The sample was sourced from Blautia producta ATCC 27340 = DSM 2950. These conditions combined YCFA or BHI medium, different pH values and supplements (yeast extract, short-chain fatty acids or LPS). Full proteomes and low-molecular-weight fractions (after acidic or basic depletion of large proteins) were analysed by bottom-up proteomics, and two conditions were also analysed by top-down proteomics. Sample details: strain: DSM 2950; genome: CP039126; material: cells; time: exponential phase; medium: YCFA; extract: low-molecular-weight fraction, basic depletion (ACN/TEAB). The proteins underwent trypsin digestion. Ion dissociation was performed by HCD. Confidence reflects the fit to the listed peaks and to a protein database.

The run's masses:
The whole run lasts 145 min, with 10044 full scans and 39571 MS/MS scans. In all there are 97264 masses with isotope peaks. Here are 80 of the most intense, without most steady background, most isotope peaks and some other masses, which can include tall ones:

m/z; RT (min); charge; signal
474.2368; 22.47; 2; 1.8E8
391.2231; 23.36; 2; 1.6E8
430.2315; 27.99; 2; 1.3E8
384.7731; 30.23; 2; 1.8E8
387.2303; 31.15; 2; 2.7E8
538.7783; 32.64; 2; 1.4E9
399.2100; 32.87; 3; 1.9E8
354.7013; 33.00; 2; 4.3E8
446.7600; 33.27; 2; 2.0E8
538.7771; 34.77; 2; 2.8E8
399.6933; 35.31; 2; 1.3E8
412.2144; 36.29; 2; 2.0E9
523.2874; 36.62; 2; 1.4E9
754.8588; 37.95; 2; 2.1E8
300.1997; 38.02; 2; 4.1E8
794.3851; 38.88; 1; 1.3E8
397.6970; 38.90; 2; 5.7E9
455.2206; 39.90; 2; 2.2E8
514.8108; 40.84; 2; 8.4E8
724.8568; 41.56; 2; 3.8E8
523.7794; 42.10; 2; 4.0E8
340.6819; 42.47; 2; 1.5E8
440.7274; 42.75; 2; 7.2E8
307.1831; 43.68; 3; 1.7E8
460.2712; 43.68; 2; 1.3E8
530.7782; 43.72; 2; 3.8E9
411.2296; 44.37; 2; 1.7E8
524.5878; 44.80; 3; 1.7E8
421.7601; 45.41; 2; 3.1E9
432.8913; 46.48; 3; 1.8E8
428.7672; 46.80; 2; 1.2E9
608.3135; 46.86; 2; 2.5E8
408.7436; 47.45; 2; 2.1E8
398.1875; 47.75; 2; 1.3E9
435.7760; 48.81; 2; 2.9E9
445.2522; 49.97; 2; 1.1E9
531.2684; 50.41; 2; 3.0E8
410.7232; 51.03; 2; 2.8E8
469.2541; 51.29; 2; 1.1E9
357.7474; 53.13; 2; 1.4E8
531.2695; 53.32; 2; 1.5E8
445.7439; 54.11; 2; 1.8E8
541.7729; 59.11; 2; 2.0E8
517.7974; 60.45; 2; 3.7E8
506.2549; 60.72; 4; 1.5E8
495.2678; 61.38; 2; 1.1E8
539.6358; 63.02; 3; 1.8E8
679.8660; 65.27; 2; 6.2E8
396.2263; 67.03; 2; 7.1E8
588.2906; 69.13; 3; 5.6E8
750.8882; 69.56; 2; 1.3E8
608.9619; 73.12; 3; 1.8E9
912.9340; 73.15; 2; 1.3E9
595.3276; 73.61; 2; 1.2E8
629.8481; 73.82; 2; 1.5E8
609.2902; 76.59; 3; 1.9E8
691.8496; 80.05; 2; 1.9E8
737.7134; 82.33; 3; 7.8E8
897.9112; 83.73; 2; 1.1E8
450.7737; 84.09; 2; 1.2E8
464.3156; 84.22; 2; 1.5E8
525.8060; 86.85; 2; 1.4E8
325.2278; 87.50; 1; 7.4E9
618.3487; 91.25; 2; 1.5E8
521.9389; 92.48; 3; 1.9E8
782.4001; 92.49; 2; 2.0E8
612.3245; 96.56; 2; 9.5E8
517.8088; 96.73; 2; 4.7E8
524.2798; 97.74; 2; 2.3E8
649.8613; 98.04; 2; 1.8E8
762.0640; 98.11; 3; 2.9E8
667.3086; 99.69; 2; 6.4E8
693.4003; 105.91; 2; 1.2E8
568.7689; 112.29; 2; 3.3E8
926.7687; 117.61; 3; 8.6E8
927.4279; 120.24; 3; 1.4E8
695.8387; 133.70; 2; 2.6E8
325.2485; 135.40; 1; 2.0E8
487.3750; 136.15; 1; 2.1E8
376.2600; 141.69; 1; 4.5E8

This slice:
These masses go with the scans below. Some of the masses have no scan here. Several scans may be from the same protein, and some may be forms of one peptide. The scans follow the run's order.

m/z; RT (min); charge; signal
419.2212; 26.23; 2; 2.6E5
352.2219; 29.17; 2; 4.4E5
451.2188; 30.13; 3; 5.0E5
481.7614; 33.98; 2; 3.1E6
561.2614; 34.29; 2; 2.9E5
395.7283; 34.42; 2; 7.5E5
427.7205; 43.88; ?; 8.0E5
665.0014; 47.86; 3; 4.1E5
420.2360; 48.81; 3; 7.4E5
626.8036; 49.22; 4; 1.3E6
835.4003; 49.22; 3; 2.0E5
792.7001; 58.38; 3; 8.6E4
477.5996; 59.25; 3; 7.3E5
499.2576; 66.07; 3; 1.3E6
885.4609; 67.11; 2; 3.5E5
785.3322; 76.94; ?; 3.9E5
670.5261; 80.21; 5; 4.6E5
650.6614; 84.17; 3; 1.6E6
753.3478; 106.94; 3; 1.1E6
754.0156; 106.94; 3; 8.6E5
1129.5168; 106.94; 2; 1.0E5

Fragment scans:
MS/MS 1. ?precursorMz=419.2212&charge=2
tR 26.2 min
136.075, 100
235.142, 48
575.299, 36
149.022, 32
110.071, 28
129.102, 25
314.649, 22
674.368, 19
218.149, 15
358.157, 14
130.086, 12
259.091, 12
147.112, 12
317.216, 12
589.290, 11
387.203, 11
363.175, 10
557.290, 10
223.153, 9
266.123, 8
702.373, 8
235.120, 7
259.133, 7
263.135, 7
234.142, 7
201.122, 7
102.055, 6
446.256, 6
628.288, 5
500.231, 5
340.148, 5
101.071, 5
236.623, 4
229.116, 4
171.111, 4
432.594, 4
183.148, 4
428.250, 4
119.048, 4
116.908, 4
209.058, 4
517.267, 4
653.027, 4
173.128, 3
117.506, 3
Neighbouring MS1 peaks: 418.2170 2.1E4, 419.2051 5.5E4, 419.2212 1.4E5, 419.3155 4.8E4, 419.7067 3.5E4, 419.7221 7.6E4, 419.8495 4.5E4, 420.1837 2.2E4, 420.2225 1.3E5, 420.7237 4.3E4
Top candidate: YVEEVAK (prob. 0.99)
Peak labels: [(147.112, "y1+"), (218.149, "y2+"), (317.216, "y3+"), (446.256, "y4+"), (575.299, "y5+"), (674.368, "y6+"), (263.135, "b2+"), (129.102, "y1-H2O+"), (130.086, "y1-NH3+"), (201.122, "y2-NH3+"), (428.250, "y4-H2O+"), (557.290, "y5-H2O+"), (235.142, "a2+"), (171.111, "internal VA"), (229.116, "internal VE"), (259.091, "internal EE"), (340.148, "internal VEE-H2O"), (358.157, "internal VEE"), (102.055, "immonium E"), (136.075, "immonium Y")]

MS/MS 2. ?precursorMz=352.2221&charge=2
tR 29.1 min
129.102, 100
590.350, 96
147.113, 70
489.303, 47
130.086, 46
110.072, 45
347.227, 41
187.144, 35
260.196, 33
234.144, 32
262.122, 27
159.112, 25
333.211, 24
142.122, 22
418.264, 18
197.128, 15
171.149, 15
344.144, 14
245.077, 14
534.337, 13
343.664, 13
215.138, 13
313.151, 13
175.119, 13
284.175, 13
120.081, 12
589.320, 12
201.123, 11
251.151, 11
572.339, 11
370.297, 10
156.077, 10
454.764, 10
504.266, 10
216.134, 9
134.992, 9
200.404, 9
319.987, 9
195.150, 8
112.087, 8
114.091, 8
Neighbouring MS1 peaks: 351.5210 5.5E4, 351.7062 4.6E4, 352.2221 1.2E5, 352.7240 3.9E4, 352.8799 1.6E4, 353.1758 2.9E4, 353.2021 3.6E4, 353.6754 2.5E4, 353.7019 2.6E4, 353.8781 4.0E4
Top candidate: ITAASLK (prob. 0.99)
Peak labels: [(147.113, "y1+"), (260.196, "y2+"), (347.227, "y3+"), (418.264, "y4+"), (489.303, "y5+"), (590.350, "y6+"), (215.138, "b2+"), (129.102, "y1-H2O+"), (130.086, "y1-NH3+"), (201.123, "y4-NH3++"), (572.339, "y6-H2O+"), (197.128, "b2-H2O+"), (187.144, "a2+")]

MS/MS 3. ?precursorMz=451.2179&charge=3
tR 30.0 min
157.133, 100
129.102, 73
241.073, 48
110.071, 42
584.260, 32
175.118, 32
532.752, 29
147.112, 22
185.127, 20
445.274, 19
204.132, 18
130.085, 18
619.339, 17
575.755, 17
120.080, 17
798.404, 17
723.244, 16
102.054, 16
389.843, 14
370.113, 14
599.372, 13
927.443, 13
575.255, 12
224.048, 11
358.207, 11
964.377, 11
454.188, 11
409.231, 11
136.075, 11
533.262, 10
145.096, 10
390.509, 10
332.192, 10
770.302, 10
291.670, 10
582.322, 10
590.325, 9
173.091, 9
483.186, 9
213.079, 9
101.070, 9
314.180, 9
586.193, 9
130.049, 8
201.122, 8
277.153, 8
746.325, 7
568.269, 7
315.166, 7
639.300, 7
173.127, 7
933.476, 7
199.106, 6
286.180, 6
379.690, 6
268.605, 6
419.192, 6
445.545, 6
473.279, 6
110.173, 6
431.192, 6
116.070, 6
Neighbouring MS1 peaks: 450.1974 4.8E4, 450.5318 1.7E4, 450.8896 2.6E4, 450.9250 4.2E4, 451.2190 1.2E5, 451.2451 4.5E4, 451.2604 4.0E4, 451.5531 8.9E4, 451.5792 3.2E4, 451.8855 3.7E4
Top candidate: AICHETDHLQGK (prob. 0.90)
Peak labels: [(147.112, "y1+"), (204.132, "y2+"), (332.192, "y3+"), (445.274, "y4+"), (291.670, "y5++"), (798.404, "y7+"), (927.443, "y8+"), (532.752, "y9++"), (584.260, "y10++"), (389.843, "y10+++"), (185.127, "b2+"), (770.302, "b7+"), (454.188, "b8++"), (129.102, "y1-H2O+"), (130.085, "y1-NH3+"), (314.180, "y3-H2O+"), (315.166, "y3-NH3+"), (575.255, "y10-H2O++"), (157.133, "a2+"), (445.545, "parent-NH3+++"), (213.079, "internal CH-CO"), (241.073, "internal CH"), (370.113, "internal CHE"), (101.070, "immonium Q"), (102.054, "immonium E"), (110.071, "immonium H"), (575.755, "y10-H2O++ M+1")]

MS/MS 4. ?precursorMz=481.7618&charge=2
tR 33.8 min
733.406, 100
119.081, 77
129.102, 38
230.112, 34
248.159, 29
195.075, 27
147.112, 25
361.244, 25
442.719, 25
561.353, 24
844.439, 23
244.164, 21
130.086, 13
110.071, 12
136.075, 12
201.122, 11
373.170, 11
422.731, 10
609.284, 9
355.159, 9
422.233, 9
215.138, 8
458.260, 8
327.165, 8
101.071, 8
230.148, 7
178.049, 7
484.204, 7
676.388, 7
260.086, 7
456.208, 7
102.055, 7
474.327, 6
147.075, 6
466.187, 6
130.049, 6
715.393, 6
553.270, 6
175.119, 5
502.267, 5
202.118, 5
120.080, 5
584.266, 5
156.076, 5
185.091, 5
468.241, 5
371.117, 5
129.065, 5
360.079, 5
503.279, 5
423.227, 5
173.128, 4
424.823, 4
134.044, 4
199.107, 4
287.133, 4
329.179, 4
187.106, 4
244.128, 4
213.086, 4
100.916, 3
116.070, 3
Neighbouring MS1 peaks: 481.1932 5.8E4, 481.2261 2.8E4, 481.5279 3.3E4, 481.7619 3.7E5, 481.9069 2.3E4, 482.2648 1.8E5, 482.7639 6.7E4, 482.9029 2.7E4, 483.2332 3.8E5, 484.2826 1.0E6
Top candidate: TQGDSILTK (prob. 0.99)
Peak labels: [(147.112, "y1+"), (248.159, "y2+"), (361.244, "y3+"), (474.327, "y4+"), (561.353, "y5+"), (676.388, "y6+"), (733.406, "y7+"), (230.112, "b2+"), (287.133, "b3+"), (129.102, "y1-H2O+"), (130.086, "y1-NH3+"), (230.148, "y2-H2O+"), (715.393, "y7-H2O+"), (844.439, "y8-NH3+"), (422.233, "y8-H2O++"), (213.086, "b2-NH3+"), (584.266, "b6-H2O+"), (202.118, "a2+"), (173.128, "internal SI-CO"), (201.122, "internal SI"), (215.138, "internal LT"), (260.086, "internal GDS"), (373.170, "internal GDSI"), (101.071, "immonium Q")]

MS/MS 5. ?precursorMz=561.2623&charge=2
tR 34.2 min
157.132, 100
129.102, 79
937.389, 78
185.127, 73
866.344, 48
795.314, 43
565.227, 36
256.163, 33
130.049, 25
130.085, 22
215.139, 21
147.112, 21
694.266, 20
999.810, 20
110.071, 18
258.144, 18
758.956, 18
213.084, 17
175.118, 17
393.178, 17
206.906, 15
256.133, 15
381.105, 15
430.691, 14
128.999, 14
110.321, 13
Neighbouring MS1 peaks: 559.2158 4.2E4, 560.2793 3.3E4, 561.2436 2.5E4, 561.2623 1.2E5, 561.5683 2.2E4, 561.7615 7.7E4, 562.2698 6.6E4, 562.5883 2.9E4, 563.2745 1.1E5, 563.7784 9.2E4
Top candidate: ALAATEGDMDK (prob. 0.99)
Peak labels: [(147.112, "y1+"), (393.178, "y3+"), (565.227, "y5+"), (694.266, "y6+"), (795.314, "y7+"), (866.344, "y8+"), (937.389, "y9+"), (185.127, "b2+"), (256.163, "b3+"), (129.102, "y1-H2O+"), (130.085, "y1-NH3+"), (157.132, "a2+")]

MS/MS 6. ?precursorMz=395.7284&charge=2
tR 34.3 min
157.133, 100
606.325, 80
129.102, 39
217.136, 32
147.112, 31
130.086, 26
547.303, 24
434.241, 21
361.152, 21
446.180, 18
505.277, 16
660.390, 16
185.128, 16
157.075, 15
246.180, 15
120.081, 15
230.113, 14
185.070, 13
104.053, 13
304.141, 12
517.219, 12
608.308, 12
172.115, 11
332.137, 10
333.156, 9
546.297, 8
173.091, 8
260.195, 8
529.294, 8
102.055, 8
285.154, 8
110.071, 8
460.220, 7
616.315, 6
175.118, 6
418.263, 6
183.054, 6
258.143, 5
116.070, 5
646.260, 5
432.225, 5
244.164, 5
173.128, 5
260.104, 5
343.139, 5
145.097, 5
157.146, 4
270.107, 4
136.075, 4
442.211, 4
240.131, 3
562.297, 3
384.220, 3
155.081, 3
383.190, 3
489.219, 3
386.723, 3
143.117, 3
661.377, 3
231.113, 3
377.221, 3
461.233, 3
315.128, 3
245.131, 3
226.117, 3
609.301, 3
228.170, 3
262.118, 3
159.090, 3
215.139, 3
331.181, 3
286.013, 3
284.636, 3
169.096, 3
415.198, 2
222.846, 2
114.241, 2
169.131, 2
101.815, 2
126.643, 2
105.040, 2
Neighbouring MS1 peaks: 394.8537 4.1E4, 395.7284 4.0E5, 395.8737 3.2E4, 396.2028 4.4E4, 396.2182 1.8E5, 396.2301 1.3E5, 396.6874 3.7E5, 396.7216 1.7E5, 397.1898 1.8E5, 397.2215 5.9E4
Top candidate: AITAGMVK (prob. 0.99)
Peak labels: [(147.112, "y1+"), (246.180, "y2+"), (377.221, "y3+"), (434.241, "y4+"), (505.277, "y5+"), (606.325, "y6+"), (185.128, "b2+"), (129.102, "y1-H2O+"), (130.086, "y1-NH3+"), (228.170, "y2-H2O+"), (157.133, "a2+"), (386.723, "parent-H2O++"), (230.113, "internal TAG"), (260.104, "internal AGM"), (361.152, "internal TAGM"), (104.053, "immonium M"), (231.113, "internal TAG M+1")]

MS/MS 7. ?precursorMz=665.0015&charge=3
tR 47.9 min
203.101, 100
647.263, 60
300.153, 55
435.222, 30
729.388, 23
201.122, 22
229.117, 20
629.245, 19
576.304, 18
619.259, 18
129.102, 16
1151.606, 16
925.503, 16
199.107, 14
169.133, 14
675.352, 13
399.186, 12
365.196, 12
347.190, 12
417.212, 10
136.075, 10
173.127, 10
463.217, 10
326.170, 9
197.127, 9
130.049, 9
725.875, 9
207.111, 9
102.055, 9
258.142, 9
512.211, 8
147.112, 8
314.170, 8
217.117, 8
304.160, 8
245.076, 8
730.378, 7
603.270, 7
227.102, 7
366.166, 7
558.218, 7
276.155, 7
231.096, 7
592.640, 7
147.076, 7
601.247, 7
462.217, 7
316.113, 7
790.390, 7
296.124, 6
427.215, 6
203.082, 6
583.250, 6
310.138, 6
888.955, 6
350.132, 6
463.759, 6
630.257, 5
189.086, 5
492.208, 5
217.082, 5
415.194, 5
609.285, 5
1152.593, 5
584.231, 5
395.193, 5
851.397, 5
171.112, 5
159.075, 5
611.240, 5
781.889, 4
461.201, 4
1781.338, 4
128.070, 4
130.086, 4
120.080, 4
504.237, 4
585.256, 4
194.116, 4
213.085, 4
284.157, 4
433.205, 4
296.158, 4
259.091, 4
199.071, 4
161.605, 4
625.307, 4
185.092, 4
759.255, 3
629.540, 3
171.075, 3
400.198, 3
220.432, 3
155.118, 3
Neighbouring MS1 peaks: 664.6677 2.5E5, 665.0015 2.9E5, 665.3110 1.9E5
Top candidate: ESPVETPTPEPVPAKEER at M+1 (prob. 0.99)
Peak labels: [(304.160, "y2+"), (433.205, "y3+"), (729.388, "y6+"), (365.196, "y6++"), (925.503, "y8+"), (1151.606, "y10+"), (576.304, "y10++"), (675.352, "y12++"), (725.875, "y13++"), (790.390, "y14++"), (592.640, "y16+++"), (217.082, "b2+"), (415.194, "y3-H2O+"), (781.889, "y14-NH3++"), (199.071, "b2-H2O+"), (296.124, "b3-H2O+"), (395.193, "b4-H2O+"), (102.055, "a1+"), (189.086, "a2+")]

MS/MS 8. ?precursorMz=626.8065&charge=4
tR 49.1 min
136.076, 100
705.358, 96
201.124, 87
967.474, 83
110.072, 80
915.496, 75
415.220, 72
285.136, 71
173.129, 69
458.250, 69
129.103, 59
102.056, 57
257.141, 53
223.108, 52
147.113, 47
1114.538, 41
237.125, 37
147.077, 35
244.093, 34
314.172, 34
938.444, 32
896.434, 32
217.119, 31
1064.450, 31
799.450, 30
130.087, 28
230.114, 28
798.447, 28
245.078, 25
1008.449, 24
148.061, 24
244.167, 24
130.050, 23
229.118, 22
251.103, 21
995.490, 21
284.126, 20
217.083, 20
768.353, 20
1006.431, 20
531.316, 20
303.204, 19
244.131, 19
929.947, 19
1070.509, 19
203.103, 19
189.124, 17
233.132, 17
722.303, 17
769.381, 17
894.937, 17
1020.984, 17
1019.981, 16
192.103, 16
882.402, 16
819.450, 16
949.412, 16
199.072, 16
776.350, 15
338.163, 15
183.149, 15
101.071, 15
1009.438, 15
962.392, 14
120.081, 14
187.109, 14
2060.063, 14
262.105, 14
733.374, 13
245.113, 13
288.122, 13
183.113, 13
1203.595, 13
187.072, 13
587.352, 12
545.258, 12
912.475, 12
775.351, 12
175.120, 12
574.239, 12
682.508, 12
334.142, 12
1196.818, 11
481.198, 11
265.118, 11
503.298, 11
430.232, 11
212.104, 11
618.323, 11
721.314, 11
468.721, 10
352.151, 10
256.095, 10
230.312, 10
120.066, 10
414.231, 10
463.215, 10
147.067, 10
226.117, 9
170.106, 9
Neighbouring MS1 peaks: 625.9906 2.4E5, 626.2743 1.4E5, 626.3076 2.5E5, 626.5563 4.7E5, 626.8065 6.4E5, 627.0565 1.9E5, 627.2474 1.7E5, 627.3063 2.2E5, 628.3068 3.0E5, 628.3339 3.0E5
Top candidate: ISYTYSEVDKDTGEPISDNNKK at M+1 (prob. 0.90)
Peak labels: [(147.113, "y1+"), (503.298, "y4+"), (618.323, "y5+"), (705.358, "y6+"), (915.496, "y8+"), (458.250, "y8++"), (894.937, "y16++"), (938.444, "y17++"), (1019.981, "y18++"), (1070.509, "y19++"), (768.353, "y20+++"), (201.124, "b2+"), (129.103, "y1-H2O+"), (130.087, "y1-NH3+"), (929.947, "y17-NH3++"), (183.113, "b2-H2O+"), (173.129, "a2+"), (284.126, "internal GEP"), (288.122, "internal TGE"), (334.142, "internal SYT-H2O"), (352.151, "internal SYT"), (102.056, "immonium E"), (136.076, "immonium Y")]

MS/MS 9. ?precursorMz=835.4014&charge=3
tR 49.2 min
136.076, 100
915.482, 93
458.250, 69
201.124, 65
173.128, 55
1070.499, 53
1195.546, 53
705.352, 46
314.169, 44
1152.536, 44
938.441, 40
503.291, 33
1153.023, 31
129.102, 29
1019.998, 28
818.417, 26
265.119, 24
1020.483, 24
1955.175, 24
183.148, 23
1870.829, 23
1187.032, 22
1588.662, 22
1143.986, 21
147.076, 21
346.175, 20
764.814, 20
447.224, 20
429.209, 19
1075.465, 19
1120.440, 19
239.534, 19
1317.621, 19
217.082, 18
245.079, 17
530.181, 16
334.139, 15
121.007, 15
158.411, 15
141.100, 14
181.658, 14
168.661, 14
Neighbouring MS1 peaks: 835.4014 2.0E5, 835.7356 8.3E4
Top candidate: ISYTYSEVDKDTGEPISDNNKK at M+1 (prob. 0.90)
Peak labels: [(503.291, "y4+"), (705.352, "y6+"), (915.482, "y8+"), (458.250, "y8++"), (1317.621, "y12+"), (938.441, "y17++"), (1019.998, "y18++"), (1070.499, "y19++"), (1195.546, "y21++"), (201.124, "b2+"), (129.102, "y1-H2O+"), (1187.032, "y21-NH3++"), (346.175, "b3-H2O+"), (447.224, "b4-H2O+"), (173.128, "a2+"), (217.082, "internal SE"), (265.119, "internal YT"), (136.076, "immonium Y")]

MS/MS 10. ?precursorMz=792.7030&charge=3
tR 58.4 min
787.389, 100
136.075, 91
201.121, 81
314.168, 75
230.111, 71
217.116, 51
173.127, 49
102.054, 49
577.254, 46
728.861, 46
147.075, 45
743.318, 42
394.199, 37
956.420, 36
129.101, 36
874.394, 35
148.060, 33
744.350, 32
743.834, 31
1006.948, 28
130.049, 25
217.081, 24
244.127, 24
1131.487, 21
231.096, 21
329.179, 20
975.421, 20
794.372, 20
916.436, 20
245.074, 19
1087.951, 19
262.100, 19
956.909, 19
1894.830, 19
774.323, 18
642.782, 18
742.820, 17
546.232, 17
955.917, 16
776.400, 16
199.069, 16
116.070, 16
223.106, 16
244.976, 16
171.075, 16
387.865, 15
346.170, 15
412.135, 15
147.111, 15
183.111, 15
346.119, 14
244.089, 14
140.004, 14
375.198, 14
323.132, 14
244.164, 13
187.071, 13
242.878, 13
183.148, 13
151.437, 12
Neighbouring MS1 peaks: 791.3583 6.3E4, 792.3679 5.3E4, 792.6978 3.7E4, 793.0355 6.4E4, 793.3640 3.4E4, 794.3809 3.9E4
Top candidate: ISYTYSEVDKDTGEPISDNNK at M+1 (prob. 0.90)
Peak labels: [(147.111, "y1+"), (375.198, "y3+"), (577.254, "y5+"), (787.389, "y7+"), (394.199, "y7++"), (916.436, "y8+"), (874.394, "y16++"), (955.917, "y17++"), (1131.487, "y20++"), (201.121, "b2+"), (129.101, "y1-H2O+"), (244.127, "y2-NH3+"), (956.420, "y9-NH3+"), (183.111, "b2-H2O+"), (346.170, "b3-H2O+"), (642.782, "b11-NH3++"), (173.127, "a2+"), (102.054, "immonium E"), (136.075, "immonium Y")]

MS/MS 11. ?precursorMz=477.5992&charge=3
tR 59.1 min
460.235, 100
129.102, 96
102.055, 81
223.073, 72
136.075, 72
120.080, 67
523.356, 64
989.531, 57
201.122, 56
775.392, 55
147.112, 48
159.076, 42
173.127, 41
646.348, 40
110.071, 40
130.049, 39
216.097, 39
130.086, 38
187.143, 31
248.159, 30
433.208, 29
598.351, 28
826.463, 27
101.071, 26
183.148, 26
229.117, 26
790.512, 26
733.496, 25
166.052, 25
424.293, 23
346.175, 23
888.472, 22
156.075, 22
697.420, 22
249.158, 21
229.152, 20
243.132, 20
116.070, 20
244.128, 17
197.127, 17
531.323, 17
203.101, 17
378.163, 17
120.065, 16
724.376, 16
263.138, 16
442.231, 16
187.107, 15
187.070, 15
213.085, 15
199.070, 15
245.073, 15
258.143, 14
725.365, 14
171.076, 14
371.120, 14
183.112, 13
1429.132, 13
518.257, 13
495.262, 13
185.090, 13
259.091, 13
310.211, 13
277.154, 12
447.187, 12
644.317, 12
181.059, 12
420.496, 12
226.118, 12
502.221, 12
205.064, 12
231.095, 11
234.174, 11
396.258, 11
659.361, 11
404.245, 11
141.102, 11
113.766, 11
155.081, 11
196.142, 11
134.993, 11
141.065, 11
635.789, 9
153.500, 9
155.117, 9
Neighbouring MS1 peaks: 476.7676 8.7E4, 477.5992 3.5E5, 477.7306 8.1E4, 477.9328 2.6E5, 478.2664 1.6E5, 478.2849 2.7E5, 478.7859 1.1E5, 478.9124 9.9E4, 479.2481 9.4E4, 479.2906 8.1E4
Top candidate: LSQITIEDIDRK (prob. 0.99)
Peak labels: [(147.112, "y1+"), (531.323, "y4+"), (646.348, "y5+"), (775.392, "y6+"), (888.472, "y7+"), (989.531, "y8+"), (495.262, "y8++"), (201.122, "b2+"), (129.102, "y1-H2O+"), (130.086, "y1-NH3+"), (183.112, "b2-H2O+"), (173.127, "a2+"), (101.071, "immonium Q"), (102.055, "immonium E")]

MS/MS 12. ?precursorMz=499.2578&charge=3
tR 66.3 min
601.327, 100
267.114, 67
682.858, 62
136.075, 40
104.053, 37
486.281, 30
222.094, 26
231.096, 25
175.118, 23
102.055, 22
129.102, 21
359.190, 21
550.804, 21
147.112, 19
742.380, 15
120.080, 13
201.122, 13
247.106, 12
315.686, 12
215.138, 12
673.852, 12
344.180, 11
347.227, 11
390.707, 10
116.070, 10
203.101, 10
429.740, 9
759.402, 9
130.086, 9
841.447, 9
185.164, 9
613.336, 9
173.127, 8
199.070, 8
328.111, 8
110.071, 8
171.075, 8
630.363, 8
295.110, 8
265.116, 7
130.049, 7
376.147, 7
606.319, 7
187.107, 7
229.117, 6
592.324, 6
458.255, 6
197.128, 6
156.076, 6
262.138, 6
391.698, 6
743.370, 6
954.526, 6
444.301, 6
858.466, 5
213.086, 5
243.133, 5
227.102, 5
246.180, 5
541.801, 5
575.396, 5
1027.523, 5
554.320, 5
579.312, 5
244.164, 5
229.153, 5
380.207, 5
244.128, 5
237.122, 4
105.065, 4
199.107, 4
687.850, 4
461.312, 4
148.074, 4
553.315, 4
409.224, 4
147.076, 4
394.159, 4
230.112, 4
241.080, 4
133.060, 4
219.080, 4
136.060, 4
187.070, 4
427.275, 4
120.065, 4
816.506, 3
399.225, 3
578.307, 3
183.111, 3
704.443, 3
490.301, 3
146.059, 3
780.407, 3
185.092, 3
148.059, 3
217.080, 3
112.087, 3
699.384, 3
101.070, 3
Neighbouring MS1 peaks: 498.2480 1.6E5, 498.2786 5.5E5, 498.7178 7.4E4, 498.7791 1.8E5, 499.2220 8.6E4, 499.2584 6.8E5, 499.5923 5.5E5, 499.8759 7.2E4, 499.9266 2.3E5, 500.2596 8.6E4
Top candidate: MYTELVEGELRR (prob. 0.99)
Peak labels: [(175.118, "y1+"), (444.301, "y3+"), (630.363, "y5+"), (315.686, "y5++"), (759.402, "y6+"), (380.207, "y6++"), (858.466, "y7+"), (429.740, "y7++"), (486.281, "y8++"), (550.804, "y9++"), (601.327, "y10++"), (682.858, "y11++"), (295.110, "b2+"), (427.275, "y3-NH3+"), (613.336, "y5-NH3+"), (742.380, "y6-NH3+"), (841.447, "y7-NH3+"), (954.526, "y8-NH3+"), (541.801, "y9-H2O++"), (592.324, "y10-H2O++"), (673.852, "y11-H2O++"), (267.114, "a2+"), (187.070, "internal EG"), (201.122, "internal VE-CO"), (203.101, "internal TE-CO"), (213.086, "internal TE-H2O"), (215.138, "internal EL-CO"), (229.117, "internal VE"), (231.096, "internal TE"), (237.122, "internal YT-CO"), (243.133, "internal EL"), (247.106, "internal YT-H2O"), (265.116, "internal YT"), (344.180, "internal TEL"), (376.147, "internal YTE-H2O"), (394.159, "internal YTE"), (102.055, "immonium E"), (104.053, "immonium M"), (112.087, "immonium R-NH3"), (136.075, "immonium Y")]

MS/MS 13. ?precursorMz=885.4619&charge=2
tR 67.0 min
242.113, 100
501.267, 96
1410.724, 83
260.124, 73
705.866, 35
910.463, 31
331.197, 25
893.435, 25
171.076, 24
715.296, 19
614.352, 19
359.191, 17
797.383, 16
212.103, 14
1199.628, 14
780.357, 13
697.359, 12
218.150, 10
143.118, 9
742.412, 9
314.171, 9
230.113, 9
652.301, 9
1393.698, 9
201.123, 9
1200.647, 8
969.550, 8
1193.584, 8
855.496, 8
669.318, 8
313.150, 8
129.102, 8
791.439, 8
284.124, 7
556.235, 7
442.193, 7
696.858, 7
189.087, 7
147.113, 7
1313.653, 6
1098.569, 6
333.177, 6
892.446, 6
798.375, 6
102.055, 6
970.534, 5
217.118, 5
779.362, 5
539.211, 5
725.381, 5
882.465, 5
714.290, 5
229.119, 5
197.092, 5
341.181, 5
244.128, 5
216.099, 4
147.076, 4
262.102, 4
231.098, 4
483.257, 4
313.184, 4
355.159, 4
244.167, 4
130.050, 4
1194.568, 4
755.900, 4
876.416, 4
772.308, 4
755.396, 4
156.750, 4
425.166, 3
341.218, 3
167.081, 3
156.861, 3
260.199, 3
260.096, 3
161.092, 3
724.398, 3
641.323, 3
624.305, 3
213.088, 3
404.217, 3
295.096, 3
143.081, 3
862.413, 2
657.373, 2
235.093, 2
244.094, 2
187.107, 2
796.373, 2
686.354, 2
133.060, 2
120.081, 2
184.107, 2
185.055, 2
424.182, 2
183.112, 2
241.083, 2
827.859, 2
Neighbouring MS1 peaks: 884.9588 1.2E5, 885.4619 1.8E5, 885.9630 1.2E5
Top candidate: STAVPNTENLQIPADAK at M+1 (prob. 0.99)
Peak labels: [(147.113, "y1+"), (218.150, "y2+"), (333.177, "y3+"), (404.217, "y4+"), (501.267, "y5+"), (614.352, "y6+"), (742.412, "y7+"), (855.496, "y8+"), (1098.569, "y10+"), (1199.628, "y11+"), (1410.724, "y13+"), (705.866, "y13++"), (755.396, "y14++"), (189.087, "b2+"), (260.124, "b3+"), (359.191, "b4+"), (129.102, "y1-H2O+"), (201.123, "y2-NH3+"), (483.257, "y5-H2O+"), (724.398, "y7-H2O+"), (725.381, "y7-NH3+"), (1393.698, "y13-NH3+"), (696.858, "y13-H2O++"), (697.359, "y13-NH3++"), (171.076, "b2-H2O+"), (242.113, "b3-H2O+"), (341.181, "b4-H2O+"), (161.092, "a2+"), (331.197, "a4+"), (184.107, "internal PN-CO"), (212.103, "internal PN"), (213.088, "internal TE-H2O"), (216.099, "internal NT"), (231.098, "internal TE"), (244.094, "internal EN"), (284.124, "internal PAD"), (313.150, "internal PNT"), (355.159, "internal PADA"), (442.193, "internal PNTE"), (556.235, "internal PNTEN"), (669.318, "internal PNTENL"), (102.055, "immonium E"), (755.900, "y14++ M+1")]

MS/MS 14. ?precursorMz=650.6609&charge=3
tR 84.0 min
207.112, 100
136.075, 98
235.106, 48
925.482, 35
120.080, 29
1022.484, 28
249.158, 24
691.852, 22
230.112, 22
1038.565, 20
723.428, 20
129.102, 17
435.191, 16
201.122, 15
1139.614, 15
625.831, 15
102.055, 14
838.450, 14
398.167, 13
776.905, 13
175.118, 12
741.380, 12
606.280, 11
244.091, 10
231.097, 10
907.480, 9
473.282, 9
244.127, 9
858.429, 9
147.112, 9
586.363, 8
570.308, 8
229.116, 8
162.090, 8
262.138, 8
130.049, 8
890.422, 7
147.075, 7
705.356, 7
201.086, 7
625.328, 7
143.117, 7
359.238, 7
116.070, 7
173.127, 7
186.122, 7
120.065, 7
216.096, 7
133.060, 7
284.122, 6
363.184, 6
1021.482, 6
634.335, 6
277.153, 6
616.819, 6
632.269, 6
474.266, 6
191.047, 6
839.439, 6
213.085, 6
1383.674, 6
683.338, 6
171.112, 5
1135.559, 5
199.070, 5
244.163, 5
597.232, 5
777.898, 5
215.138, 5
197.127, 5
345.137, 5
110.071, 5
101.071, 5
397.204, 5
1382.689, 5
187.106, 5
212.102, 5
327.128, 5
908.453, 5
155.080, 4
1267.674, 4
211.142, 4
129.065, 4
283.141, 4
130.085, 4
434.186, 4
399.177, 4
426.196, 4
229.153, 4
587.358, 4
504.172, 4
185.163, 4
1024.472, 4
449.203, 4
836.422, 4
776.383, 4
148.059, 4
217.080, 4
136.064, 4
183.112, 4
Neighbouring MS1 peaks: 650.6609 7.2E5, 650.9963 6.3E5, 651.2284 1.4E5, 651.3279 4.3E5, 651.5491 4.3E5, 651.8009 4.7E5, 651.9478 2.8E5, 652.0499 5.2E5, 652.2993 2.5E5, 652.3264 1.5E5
Top candidate: SFYAVDQTLSDHINAIR (prob. 0.99)
Peak labels: [(175.118, "y1+"), (359.238, "y3+"), (473.282, "y4+"), (586.363, "y5+"), (723.428, "y6+"), (838.450, "y7+"), (925.482, "y8+"), (1038.565, "y9+"), (1139.614, "y10+"), (570.308, "y10++"), (1267.674, "y11+"), (634.335, "y11++"), (1382.689, "y12+"), (691.852, "y12++"), (741.380, "y13++"), (776.905, "y14++"), (858.429, "y15++"), (235.106, "b2+"), (398.167, "b3+"), (907.480, "y8-H2O+"), (908.453, "y8-NH3+"), (625.328, "y11-H2O++"), (625.831, "y11-NH3++"), (683.338, "y12-NH3++"), (207.112, "a2+"), (143.117, "internal AV-CO"), (171.112, "internal AV"), (173.127, "internal LS-CO"), (183.112, "internal LS-H2O"), (197.127, "internal TL-H2O"), (201.122, "internal LS"), (212.102, "internal QT-H2O"), (215.138, "internal TL"), (216.096, "internal DQ-CO"), (230.112, "internal QT"), (244.091, "internal DQ"), (327.128, "internal DQT-H2O"), (345.137, "internal DQT"), (449.203, "internal YAVD"), (101.071, "immonium Q"), (110.071, "immonium H"), (120.080, "immonium F"), (136.075, "immonium Y")]

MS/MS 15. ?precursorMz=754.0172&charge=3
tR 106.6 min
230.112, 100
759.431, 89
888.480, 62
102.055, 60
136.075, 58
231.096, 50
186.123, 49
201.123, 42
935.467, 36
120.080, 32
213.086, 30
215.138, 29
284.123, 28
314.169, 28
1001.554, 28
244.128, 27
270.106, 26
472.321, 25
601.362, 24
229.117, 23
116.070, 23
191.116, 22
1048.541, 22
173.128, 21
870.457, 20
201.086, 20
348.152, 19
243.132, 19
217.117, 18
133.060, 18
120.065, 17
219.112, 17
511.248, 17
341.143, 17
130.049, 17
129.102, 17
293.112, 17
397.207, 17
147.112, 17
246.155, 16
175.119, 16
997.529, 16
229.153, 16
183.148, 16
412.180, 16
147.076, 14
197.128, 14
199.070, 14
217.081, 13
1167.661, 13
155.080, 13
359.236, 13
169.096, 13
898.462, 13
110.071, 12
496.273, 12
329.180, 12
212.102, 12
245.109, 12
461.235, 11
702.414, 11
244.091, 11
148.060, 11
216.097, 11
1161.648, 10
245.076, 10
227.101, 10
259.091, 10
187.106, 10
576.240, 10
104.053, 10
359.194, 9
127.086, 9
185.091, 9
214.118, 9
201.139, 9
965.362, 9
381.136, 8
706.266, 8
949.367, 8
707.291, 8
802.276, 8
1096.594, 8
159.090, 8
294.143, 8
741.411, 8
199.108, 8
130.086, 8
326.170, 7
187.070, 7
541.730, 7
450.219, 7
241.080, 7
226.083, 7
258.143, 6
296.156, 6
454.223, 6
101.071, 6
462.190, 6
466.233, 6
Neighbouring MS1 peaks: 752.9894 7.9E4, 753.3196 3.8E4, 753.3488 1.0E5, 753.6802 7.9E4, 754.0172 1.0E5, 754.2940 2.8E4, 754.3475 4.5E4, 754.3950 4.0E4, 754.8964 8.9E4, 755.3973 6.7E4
Top candidate: AFNENMEEYELEGTELLAR at M+2 (prob. 0.99)
Peak labels: [(175.119, "y1+"), (246.155, "y2+"), (359.236, "y3+"), (472.321, "y4+"), (601.362, "y5+"), (702.414, "y6+"), (759.431, "y7+"), (888.480, "y8+"), (1001.554, "y9+"), (219.112, "b2+"), (462.190, "b4+"), (576.240, "b5+"), (707.291, "b6+"), (965.362, "b8+"), (741.411, "y7-H2O+"), (870.457, "y8-H2O+"), (191.116, "a2+"), (102.055, "immonium E"), (104.053, "immonium M"), (120.080, "immonium F"), (136.075, "immonium Y")]

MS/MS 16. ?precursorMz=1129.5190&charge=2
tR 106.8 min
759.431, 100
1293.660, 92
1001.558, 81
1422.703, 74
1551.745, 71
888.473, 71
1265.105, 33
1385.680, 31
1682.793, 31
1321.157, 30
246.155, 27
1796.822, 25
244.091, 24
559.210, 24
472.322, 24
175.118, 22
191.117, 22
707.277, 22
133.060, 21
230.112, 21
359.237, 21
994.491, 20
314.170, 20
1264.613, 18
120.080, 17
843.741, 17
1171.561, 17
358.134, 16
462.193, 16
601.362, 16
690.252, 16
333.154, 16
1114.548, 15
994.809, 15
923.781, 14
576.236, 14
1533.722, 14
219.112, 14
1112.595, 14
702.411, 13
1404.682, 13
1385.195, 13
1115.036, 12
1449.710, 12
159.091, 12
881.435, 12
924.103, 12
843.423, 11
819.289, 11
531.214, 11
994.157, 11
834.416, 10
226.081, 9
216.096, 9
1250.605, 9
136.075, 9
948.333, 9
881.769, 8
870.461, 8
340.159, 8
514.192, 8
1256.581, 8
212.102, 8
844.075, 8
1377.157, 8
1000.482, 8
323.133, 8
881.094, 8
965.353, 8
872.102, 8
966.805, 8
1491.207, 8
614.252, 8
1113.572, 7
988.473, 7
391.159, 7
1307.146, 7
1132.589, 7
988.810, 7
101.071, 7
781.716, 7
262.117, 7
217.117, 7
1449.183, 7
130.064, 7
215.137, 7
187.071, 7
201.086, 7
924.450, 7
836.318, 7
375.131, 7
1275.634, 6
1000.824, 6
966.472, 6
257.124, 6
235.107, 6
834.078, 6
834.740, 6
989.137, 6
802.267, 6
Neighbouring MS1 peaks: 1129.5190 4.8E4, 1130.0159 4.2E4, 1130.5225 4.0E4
Top candidate: AFNENMEEYELEGTELLAR (prob. 0.99)
Peak labels: [(175.118, "y1+"), (246.155, "y2+"), (359.237, "y3+"), (472.322, "y4+"), (601.362, "y5+"), (702.411, "y6+"), (759.431, "y7+"), (888.473, "y8+"), (1001.558, "y9+"), (1293.660, "y11+"), (1422.703, "y12+"), (1551.745, "y13+"), (1682.793, "y14+"), (1796.822, "y15+"), (219.112, "b2+"), (333.154, "b3+"), (462.193, "b4+"), (576.236, "b5+"), (707.277, "b6+"), (836.318, "b7+"), (965.353, "b8+"), (870.461, "y8-H2O+"), (1112.595, "y10-H2O+"), (1113.572, "y10-NH3+"), (1404.682, "y12-H2O+"), (1533.722, "y13-H2O+"), (559.210, "b5-NH3+"), (690.252, "b6-NH3+"), (819.289, "b7-NH3+"), (948.333, "b8-NH3+"), (191.117, "a2+"), (187.071, "internal EG"), (216.096, "internal NE-CO"), (226.081, "internal NE-H2O"), (244.091, "internal NE"), (262.117, "internal FN"), (358.134, "internal NEN"), (375.131, "internal ENM"), (391.159, "internal FNE"), (120.080, "immonium F"), (136.075, "immonium Y")]

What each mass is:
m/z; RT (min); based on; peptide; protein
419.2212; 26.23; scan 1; YVEEVAK; tsf
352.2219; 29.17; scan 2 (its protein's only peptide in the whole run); ITAASLK; guaB (rests on one peptide)
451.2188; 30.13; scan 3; AICHETDHLQGK; def
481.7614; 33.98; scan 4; TQGDSILTK; def
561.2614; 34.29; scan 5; ALAATEGDMDK; tsf
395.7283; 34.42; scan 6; AITAGMVK; tsf
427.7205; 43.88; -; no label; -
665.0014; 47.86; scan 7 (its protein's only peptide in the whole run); ESPVETPTPEPVPAKEER at M+1; Peptidase M56 domain-containing protein (A0ABX6J3Q2) (rests on one peptide)
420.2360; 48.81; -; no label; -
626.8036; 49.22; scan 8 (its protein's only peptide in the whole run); ISYTYSEVDKDTGEPISDNNKK at M+1; Uncharacterized protein (A0ABX6JDV0) (rests on one peptide)
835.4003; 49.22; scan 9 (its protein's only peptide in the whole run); ISYTYSEVDKDTGEPISDNNKK at M+1; Uncharacterized protein (A0ABX6JDV0) (rests on one peptide)
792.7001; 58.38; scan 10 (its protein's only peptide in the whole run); ISYTYSEVDKDTGEPISDNNK at M+1; Uncharacterized protein (A0ABX6JDV0) (rests on one peptide)
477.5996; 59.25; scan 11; LSQITIEDIDRK; Rrf2 family transcriptional regulator (A0ABX6JCT1)
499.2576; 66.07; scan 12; MYTELVEGELRR; def
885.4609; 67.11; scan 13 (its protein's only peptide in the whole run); STAVPNTENLQIPADAK at M+1; Peptidase M56 domain-containing protein (A0ABX6J3Q2) (rests on one peptide)
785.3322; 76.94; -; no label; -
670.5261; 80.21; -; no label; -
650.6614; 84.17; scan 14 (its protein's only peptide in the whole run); SFYAVDQTLSDHINAIR; Uncharacterized protein (A0ABX6JDV0) (rests on one peptide)
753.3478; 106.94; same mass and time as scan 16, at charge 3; AFNENMEEYELEGTELLAR; def
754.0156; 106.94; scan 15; AFNENMEEYELEGTELLAR at M+2; def
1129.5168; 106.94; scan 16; AFNENMEEYELEGTELLAR; def

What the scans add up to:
- Scans 1, 5 and 6: 3 peptides of Elongation factor Ts (tsf, A0ABX6J8I0). These scans cover residues 2-9, 25-35 and 267-273 of its 310 residues.
- Scans 3, 4, 12, 15 and 16: 4 peptides of Peptide deformylase (def, A0ABX6JEU2). These scans cover residues 8-16 and 109-151 of its 159 residues.
- Scans 7 and 13: 2 peptides of Peptidase M56 domain-containing protein (GXM18_03890, A0ABX6J3Q2). These scans cover residues 78-94 and 413-430 of its 669 residues.
- Scans 8, 9, 10 and 14: 3 peptides of Uncharacterized protein (GXM18_09175, A0ABX6JDV0). These scans cover residues 18-56 of its 67 residues.